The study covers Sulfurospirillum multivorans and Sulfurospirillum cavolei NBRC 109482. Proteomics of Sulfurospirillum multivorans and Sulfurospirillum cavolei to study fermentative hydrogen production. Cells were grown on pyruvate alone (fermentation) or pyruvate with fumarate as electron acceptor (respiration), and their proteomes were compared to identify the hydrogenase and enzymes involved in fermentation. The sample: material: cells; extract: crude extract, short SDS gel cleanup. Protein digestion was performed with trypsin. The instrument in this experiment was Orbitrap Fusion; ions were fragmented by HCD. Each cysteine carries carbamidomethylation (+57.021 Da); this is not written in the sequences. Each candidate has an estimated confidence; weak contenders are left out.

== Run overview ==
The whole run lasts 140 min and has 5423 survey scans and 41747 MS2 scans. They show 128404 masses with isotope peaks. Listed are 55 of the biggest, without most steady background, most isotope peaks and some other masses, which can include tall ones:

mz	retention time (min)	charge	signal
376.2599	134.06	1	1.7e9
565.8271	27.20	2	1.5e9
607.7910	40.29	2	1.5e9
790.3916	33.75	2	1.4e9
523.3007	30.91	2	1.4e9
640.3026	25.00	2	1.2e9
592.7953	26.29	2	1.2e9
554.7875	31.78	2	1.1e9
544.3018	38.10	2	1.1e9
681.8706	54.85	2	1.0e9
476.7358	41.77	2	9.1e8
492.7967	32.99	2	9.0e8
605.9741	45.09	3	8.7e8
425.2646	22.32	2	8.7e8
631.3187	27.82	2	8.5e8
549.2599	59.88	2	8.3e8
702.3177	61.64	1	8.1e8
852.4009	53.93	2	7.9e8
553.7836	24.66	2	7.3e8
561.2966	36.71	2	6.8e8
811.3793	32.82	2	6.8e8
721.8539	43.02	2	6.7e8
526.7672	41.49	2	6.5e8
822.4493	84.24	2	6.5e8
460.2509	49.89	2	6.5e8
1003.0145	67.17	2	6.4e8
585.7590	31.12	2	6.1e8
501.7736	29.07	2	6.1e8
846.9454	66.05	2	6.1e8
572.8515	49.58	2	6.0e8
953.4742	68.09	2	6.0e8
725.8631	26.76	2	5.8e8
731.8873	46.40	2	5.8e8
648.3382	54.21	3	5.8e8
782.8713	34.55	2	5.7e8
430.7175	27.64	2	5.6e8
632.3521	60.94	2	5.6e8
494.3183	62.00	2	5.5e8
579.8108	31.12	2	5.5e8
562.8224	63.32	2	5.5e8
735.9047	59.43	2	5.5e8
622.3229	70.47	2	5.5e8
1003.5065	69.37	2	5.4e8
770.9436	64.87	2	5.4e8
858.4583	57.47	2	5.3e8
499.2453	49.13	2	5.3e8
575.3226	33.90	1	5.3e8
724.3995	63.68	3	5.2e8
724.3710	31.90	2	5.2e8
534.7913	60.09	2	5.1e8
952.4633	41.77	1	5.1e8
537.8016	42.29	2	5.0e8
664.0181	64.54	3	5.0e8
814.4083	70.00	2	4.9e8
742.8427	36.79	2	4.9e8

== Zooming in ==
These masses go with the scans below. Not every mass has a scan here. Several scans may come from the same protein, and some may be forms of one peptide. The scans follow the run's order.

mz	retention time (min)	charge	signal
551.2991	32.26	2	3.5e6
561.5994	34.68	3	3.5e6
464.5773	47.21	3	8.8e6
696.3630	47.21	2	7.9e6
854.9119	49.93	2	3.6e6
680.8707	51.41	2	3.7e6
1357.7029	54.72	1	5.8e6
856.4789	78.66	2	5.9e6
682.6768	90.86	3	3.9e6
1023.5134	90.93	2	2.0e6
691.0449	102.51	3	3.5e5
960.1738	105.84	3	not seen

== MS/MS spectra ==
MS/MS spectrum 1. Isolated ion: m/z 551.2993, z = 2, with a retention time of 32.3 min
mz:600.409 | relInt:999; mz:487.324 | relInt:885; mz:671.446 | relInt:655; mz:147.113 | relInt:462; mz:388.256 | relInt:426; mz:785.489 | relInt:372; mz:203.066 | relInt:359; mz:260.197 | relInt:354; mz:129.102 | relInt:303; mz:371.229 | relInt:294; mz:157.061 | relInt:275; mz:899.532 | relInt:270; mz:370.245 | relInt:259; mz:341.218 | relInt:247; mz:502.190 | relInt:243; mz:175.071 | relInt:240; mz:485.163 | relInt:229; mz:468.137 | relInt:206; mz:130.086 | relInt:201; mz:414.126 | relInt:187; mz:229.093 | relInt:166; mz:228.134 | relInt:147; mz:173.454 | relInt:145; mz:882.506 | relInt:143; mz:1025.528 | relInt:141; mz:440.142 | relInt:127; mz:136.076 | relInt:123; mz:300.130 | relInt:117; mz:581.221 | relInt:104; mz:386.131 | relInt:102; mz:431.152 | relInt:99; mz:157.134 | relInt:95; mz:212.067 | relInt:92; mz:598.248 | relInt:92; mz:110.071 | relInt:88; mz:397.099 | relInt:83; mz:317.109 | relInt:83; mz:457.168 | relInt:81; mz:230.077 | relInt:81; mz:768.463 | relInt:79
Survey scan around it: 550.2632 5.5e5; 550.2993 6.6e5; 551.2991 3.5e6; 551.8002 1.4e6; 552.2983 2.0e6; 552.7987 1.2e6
Suggested sequence: SDNNALVQIK, 0.99
Fragment annotation: {"600.409": "y5", "487.324": "y4", "671.446": "y6", "147.113": "y1", "388.256": "y3", "785.489": "y7", "203.066": "b2", "260.197": "y2", "129.102": "y1-H2O", "371.229": "y3-NH3", "899.532": "y8", "370.245": "y3-H2O", "341.218": "int. LVQ", "502.190": "b5", "175.071": "a2", "485.163": "b5-NH3", "130.086": "y1-NH3", "414.126": "b4-NH3", "229.093": "int. NN", "228.134": "int. VQ", "882.506": "y8-NH3", "300.130": "int. NNA", "431.152": "b4", "598.248": "b6-NH3", "317.109": "b3", "230.077": "int. DN", "768.463": "y7-NH3"}

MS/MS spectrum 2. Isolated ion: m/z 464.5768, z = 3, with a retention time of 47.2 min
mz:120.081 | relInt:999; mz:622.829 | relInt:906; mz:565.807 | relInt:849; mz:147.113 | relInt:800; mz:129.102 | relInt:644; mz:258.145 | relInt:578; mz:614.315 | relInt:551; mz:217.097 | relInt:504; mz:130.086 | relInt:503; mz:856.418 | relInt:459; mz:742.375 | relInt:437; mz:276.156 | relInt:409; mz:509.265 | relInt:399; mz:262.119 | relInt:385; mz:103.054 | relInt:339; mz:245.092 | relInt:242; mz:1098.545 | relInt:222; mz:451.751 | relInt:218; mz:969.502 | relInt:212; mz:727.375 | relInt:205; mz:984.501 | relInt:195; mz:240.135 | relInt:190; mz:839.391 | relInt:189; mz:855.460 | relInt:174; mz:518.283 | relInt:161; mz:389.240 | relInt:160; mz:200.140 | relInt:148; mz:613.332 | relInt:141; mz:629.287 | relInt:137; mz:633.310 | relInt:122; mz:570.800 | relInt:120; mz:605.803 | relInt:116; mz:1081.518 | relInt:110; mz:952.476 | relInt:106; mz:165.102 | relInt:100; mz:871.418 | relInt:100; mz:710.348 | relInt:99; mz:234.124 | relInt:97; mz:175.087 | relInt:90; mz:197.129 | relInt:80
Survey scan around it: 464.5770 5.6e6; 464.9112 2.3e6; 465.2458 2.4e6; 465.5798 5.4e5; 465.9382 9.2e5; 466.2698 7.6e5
Suggested sequence: FNIDRIDEIEK, 0.99
Fragment annotation: {"120.081": "F immonium", "622.829": "y10++", "565.807": "y9++", "147.113": "y1", "129.102": "y1-H2O", "258.145": "y2-H2O", "130.086": "y1-NH3", "276.156": "y2", "509.265": "y8++", "262.119": "b2", "245.092": "b2-NH3", "451.751": "y7++", "518.283": "y4", "389.240": "y3", "633.310": "y5", "234.124": "a2"}

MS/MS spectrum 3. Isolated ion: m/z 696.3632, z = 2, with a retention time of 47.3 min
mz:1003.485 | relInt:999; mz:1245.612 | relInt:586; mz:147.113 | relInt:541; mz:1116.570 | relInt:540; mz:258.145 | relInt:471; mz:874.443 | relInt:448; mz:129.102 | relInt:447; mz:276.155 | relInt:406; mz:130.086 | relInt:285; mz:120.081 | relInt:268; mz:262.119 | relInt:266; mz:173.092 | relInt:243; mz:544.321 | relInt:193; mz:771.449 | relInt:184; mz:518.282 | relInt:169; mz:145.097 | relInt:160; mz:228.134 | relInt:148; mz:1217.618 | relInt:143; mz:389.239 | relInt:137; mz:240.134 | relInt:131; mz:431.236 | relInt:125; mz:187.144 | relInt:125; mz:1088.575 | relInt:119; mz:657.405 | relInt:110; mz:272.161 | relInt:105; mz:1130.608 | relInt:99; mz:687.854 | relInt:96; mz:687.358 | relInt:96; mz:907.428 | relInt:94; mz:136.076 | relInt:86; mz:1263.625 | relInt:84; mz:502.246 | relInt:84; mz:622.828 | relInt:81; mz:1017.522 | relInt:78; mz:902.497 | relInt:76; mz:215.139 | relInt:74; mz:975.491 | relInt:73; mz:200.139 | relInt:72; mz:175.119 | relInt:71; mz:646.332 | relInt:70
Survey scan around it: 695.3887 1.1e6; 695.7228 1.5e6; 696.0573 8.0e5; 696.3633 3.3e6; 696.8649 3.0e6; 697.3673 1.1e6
The same neutral mass as scan 2, in a different charge state and at about the same time. Recurring here: that scan's b2, y1, y2, y3, y4 and y10++.
Suggested sequence: FNIDRIDEIEK, 0.99
Fragment annotation: {"1003.485": "b8", "1245.612": "b10", "147.113": "y1", "1116.570": "b9", "258.145": "y2-H2O", "874.443": "b7", "129.102": "y1-H2O", "276.155": "y2", "130.086": "y1-NH3", "120.081": "F immonium", "262.119": "b2", "518.282": "y4", "228.134": "int. NI", "1217.618": "a10", "389.239": "y3", "1088.575": "a9", "1130.608": "y9", "687.854": "parent-NH3++", "687.358": "parent-H2O++", "502.246": "b8++", "622.828": "y10++", "1017.522": "y8", "902.497": "y7", "975.491": "a8", "200.139": "int. NI-CO", "646.332": "b5"}
Another precursor seems to contribute: TAVQATKASVENLNLLQAGR, 3+, precursor 695.39. Ions: b2 173.092, y1 175.119, b3 272.161, y4 431.236, y5 544.321, y6 657.405, y7 771.449

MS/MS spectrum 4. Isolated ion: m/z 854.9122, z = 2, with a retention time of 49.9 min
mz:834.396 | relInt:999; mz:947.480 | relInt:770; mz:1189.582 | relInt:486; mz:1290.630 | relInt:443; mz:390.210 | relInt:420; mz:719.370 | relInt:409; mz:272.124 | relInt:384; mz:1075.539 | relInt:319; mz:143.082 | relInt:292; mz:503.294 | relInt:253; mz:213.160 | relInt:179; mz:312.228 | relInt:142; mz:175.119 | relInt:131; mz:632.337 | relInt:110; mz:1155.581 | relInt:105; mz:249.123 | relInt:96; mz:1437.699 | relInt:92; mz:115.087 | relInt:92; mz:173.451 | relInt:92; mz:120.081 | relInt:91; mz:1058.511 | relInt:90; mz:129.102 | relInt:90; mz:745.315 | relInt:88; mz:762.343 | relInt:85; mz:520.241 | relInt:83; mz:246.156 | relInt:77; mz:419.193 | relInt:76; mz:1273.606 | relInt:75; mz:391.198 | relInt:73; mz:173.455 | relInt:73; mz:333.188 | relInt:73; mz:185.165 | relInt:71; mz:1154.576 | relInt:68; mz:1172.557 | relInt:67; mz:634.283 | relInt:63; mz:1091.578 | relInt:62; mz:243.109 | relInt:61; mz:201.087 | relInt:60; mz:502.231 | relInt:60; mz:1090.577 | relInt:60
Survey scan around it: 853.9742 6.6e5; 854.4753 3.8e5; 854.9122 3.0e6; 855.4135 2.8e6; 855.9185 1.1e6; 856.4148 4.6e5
Suggested sequence: AAEFTNQIDSEIGSAR, 0.99
Fragment annotation: {"834.396": "y8", "947.480": "y9", "1189.582": "y11", "1290.630": "y12", "390.210": "y4", "719.370": "y7", "272.124": "b3", "1075.539": "y10", "143.082": "b2", "503.294": "y5", "175.119": "y1", "632.337": "y6", "249.123": "int. FT", "1437.699": "y13", "115.087": "a2", "120.081": "F immonium", "1058.511": "y10-NH3", "745.315": "b7-NH3", "762.343": "b7", "520.241": "b5", "246.156": "y2", "419.193": "b4", "1273.606": "y12-NH3", "391.198": "a4", "333.188": "y3", "1172.557": "y11-NH3", "634.283": "b6", "243.109": "int. NQ", "201.087": "int. AE", "502.231": "b5-H2O"}

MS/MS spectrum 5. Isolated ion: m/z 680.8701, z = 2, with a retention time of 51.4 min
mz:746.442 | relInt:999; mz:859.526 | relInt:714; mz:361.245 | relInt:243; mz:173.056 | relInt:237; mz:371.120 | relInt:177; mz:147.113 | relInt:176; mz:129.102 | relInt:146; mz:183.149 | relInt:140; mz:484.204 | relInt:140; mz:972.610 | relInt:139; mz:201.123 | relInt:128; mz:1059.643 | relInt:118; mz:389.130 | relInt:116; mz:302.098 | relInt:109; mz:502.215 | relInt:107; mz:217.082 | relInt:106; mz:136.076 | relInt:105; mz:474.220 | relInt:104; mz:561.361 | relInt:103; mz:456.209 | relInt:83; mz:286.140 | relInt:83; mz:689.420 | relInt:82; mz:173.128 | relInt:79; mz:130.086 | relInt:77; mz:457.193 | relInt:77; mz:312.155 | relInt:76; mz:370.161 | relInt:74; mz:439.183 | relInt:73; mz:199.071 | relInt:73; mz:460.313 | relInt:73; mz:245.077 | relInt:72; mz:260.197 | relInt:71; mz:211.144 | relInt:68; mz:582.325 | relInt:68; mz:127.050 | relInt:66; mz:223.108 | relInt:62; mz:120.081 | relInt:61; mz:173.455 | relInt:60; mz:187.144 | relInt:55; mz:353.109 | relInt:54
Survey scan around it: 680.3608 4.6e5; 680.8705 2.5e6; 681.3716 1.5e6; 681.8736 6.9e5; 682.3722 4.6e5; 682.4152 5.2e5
Suggested sequence: GDESLLGQTVTIK, 0.99
Fragment annotation: {"746.442": "y7", "859.526": "y8", "361.245": "y3", "173.056": "b2", "371.120": "b4-H2O", "147.113": "y1", "129.102": "y1-H2O", "484.204": "b5-H2O", "972.610": "y9", "201.123": "int. SL", "1059.643": "y10", "389.130": "b4", "302.098": "b3", "502.215": "b5", "217.082": "int. ES", "474.220": "a5", "561.361": "y5", "689.420": "y6", "173.128": "int. SL-CO", "130.086": "y1-NH3", "199.071": "int. ES-H2O", "460.313": "y4", "245.077": "int. DE", "260.197": "y2"}

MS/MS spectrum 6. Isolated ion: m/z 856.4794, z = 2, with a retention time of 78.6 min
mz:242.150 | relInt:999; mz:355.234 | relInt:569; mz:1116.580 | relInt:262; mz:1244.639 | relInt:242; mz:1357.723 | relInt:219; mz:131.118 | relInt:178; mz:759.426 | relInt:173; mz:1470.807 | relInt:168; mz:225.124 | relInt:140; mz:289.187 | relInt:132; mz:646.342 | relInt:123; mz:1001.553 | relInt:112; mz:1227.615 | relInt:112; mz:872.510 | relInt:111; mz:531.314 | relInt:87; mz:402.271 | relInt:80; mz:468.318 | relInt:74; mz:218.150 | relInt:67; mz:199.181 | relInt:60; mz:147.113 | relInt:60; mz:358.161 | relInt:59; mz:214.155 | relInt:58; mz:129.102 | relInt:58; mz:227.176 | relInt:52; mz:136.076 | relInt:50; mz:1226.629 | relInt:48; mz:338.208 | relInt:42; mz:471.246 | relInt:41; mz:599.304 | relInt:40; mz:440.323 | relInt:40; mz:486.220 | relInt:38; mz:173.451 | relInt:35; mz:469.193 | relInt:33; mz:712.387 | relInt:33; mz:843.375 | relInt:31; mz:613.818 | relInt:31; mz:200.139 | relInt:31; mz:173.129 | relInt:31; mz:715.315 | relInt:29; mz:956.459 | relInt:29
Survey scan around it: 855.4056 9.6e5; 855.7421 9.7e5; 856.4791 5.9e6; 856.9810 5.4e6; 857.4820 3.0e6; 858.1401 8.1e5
Suggested sequence: LQLLQDEILDEIAAK, 0.99
Fragment annotation: {"242.150": "b2", "355.234": "b3", "1116.580": "y10", "1244.639": "y11", "1357.723": "y12", "759.426": "y7", "1470.807": "y13", "225.124": "b2-NH3", "289.187": "y3", "646.342": "y6", "1001.553": "y9", "1227.615": "y11-NH3", "872.510": "y8", "531.314": "y5", "402.271": "y4", "468.318": "b4", "218.150": "y2", "199.181": "int. LL-CO", "147.113": "y1", "358.161": "int. DEI", "214.155": "a2", "129.102": "y1-H2O", "227.176": "int. LL", "1226.629": "y11-H2O", "338.208": "b3-NH3", "471.246": "int. DEIL", "440.323": "a4", "486.220": "int. LQDE", "613.818": "y11-H2O++", "200.139": "y2-H2O"}

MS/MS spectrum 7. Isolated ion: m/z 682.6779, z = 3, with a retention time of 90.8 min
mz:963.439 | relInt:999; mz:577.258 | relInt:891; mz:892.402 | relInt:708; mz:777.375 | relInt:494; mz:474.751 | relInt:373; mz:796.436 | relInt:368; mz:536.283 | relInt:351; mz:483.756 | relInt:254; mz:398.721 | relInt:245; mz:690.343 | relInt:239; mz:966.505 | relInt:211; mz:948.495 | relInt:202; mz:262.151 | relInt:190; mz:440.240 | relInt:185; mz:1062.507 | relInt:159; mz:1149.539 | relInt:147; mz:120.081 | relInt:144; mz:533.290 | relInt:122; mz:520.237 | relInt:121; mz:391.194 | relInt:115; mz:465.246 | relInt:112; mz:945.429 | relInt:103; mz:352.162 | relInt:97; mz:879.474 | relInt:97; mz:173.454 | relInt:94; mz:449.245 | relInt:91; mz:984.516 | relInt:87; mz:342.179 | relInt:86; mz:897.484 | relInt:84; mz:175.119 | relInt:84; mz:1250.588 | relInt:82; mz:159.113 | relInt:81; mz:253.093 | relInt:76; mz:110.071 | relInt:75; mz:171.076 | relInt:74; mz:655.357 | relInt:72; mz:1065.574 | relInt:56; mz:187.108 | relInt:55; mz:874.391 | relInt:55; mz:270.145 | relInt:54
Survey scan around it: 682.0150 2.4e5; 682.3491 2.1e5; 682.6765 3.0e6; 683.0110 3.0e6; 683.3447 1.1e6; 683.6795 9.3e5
Suggested sequence: HDVIAFLTSVADSLGEESR, 0.99
Fragment annotation: {"963.439": "y9", "577.258": "y5", "892.402": "y8", "777.375": "y7", "796.436": "b7", "536.283": "b5", "483.756": "b9-H2O++", "398.721": "b7++", "690.343": "y6", "966.505": "b9-H2O", "262.151": "y2", "440.240": "b8-H2O++", "1062.507": "y10", "1149.539": "y11", "120.081": "F immonium", "533.290": "b10-H2O++", "520.237": "y4", "391.194": "y3", "465.246": "b4", "945.429": "y9-H2O", "352.162": "b3", "879.474": "b8-H2O", "449.245": "b8++", "984.516": "b9", "342.179": "b6++", "897.484": "b8", "175.119": "y1", "1250.588": "y12", "159.113": "int. SV-CO", "253.093": "b2", "110.071": "H immonium", "1065.574": "b10-H2O", "187.108": "int. SV", "874.391": "y8-H2O"}

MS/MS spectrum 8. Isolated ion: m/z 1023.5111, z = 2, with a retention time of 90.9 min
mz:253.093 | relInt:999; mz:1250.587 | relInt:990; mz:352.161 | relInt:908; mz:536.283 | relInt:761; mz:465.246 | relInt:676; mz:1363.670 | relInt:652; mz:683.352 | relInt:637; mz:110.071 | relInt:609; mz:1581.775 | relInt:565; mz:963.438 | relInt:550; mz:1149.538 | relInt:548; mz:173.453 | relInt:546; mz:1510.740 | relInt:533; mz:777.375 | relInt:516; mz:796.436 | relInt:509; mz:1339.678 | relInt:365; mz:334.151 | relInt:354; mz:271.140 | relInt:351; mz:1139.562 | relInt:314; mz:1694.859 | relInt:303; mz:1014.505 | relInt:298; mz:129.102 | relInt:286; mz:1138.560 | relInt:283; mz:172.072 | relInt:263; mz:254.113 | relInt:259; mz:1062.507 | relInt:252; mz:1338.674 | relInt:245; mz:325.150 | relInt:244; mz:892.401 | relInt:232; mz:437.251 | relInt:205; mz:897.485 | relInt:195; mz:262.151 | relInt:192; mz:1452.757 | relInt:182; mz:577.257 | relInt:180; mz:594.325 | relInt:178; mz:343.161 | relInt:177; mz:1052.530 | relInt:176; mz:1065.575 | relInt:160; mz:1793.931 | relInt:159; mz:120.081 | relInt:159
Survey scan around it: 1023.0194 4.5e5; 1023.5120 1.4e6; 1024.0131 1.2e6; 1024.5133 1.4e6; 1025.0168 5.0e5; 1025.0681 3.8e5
The same neutral mass as scan 7, in a different charge state and at about the same time. Shared peaks include that scan's y2, y5, y7, y8, y9, y10, y11 and y12.
Suggested sequence: HDVIAFLTSVADSLGEESR, 0.99
Fragment annotation: {"253.093": "b2", "1250.587": "y12", "352.161": "b3", "536.283": "b5", "465.246": "b4", "1363.670": "y13", "683.352": "b6", "110.071": "H immonium", "1581.775": "y15", "963.438": "y9", "1149.538": "y11", "1510.740": "y14", "777.375": "y7", "796.436": "b7", "1339.678": "b13-H2O isotope", "334.151": "b3-H2O", "1694.859": "y16", "1014.505": "parent-H2O++", "1062.507": "y10", "1338.674": "b13-H2O", "892.401": "y8", "437.251": "a4", "897.485": "b8", "262.151": "y2", "577.257": "y5", "1065.575": "b10-H2O", "1793.931": "y17", "120.081": "F immonium"}

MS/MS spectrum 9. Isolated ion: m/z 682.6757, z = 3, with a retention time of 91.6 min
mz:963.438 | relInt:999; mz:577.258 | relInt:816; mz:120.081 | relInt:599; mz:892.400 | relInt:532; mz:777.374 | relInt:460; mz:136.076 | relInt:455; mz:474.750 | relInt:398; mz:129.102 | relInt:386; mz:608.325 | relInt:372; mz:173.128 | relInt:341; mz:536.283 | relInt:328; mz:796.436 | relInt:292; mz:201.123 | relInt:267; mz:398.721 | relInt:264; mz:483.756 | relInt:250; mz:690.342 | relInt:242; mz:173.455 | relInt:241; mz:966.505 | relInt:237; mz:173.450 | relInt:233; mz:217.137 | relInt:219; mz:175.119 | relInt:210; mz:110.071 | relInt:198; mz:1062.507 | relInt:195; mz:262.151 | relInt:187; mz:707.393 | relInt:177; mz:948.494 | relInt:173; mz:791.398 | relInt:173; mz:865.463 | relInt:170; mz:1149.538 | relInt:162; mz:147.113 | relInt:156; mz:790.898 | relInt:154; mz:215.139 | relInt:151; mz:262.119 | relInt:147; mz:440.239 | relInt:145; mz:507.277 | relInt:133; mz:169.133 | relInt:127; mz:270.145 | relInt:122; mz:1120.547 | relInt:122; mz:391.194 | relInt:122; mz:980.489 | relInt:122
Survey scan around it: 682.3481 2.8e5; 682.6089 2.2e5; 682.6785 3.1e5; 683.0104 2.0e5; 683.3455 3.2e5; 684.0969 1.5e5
Same neutral mass as scan 8, in a different charge state. The peaks in common include scan 8's b7, y2, y5, y7, y8, y9, y10 and y11.
Suggested sequence: HDVIAFLTSVADSLGEESR, 0.99
Fragment annotation: {"963.438": "y9", "577.258": "y5", "120.081": "F immonium", "892.400": "y8", "777.374": "y7", "173.128": "int. SL-CO", "536.283": "b5", "796.436": "b7", "201.123": "int. SL", "398.721": "b7++", "483.756": "b9-H2O++", "690.342": "y6", "966.505": "b9-H2O", "175.119": "y1", "110.071": "H immonium", "1062.507": "y10", "262.151": "y2", "791.398": "y15++", "1149.538": "y11", "215.139": "int. LT", "440.239": "b8-H2O++", "391.194": "y3"}

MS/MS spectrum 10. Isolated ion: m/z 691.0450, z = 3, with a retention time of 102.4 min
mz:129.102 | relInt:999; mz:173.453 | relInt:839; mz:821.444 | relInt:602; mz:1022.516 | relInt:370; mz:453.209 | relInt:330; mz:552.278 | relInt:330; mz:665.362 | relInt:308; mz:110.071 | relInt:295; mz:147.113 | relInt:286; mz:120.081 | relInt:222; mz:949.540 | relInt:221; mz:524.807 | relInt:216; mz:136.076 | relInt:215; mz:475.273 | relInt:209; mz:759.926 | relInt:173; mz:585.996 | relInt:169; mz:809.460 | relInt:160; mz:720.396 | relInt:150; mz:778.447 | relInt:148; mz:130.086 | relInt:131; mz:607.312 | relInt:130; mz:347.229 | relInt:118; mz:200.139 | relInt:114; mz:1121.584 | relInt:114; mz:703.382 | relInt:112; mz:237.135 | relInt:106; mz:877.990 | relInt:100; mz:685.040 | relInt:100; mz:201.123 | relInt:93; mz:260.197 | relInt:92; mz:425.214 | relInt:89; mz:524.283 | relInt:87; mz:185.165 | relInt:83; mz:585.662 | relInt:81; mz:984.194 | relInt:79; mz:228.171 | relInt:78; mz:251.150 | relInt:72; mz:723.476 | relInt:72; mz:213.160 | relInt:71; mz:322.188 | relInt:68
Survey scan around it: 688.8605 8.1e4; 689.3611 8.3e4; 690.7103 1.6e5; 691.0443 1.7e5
Suggested sequence: DSLHVIIEDVKTLMESLK picked at isotope +1, 0.99
Fragment annotation: {"129.102": "y1-H2O", "821.444": "y7", "1022.516": "b9", "453.209": "b4", "552.278": "b5", "665.362": "b6", "110.071": "H immonium", "147.113": "y1", "949.540": "y8", "524.807": "y9++", "475.273": "y8++", "759.926": "y13++", "585.996": "y15+++ isotope", "809.460": "y14++", "720.396": "y6", "778.447": "b7", "130.086": "y1-NH3", "607.312": "y5", "347.229": "y3", "1121.584": "b10", "703.382": "y12++", "237.135": "int. HV", "877.990": "y15++", "685.040": "parent-NH3+++", "201.123": "int. SL", "260.197": "y2", "425.214": "a4", "524.283": "a5", "185.165": "int. VI-CO", "585.662": "y15+++", "228.171": "int. VK", "251.150": "int. LH", "213.160": "int. VI"}

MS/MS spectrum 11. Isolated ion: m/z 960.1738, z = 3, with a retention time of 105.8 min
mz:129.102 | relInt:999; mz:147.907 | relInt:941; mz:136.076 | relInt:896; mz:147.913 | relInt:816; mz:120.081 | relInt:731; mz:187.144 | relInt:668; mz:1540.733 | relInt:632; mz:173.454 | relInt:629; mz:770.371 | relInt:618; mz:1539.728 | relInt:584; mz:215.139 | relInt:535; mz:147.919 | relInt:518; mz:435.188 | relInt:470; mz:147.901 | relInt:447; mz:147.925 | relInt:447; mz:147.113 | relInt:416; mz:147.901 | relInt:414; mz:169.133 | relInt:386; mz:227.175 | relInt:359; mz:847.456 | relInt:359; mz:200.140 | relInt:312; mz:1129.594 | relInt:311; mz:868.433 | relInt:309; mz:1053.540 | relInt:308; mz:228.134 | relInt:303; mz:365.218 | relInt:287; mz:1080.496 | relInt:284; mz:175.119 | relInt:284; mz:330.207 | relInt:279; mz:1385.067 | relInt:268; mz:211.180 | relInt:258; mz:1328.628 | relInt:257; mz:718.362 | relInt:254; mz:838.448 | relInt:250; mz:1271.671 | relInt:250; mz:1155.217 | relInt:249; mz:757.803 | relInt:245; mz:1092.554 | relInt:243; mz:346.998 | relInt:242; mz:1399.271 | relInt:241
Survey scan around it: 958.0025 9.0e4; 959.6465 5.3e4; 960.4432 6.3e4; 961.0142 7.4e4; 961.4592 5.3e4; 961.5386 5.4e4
Suggested sequence: none found

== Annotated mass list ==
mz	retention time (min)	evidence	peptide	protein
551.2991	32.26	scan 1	SDNNALVQIK	miaB
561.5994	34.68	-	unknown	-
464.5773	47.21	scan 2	FNIDRIDEIEK	purB1
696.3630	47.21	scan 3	FNIDRIDEIEK	purB1
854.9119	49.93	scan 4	AAEFTNQIDSEIGSAR	miaB
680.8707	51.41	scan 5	GDESLLGQTVTIK	miaB
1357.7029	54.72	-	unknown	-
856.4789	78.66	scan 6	LQLLQDEILDEIAAK	miaB
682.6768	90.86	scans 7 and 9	HDVIAFLTSVADSLGEESR	purB1
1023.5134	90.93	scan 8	HDVIAFLTSVADSLGEESR	purB1
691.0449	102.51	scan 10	DSLHVIIEDVKTLMESLK picked at isotope +1	purB1
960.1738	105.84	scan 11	unknown	-

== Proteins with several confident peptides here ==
- Scans 1, 4, 5 and 6: 4 peptides of tRNA-2-methylthio-N(6)-dimethylallyladenosine synthase (miaB, A0AA86DYP4). These scans cover residues 345-360, 364-378 and 401-423 of its 438 residues.
- Scans 2, 3, 7, 8, 9 and 10: 3 peptides of Adenylosuccinate lyase (purB1, A0AA86DWY9). These scans cover residues 54-64, 68-86 and 108-125 of its 442 residues.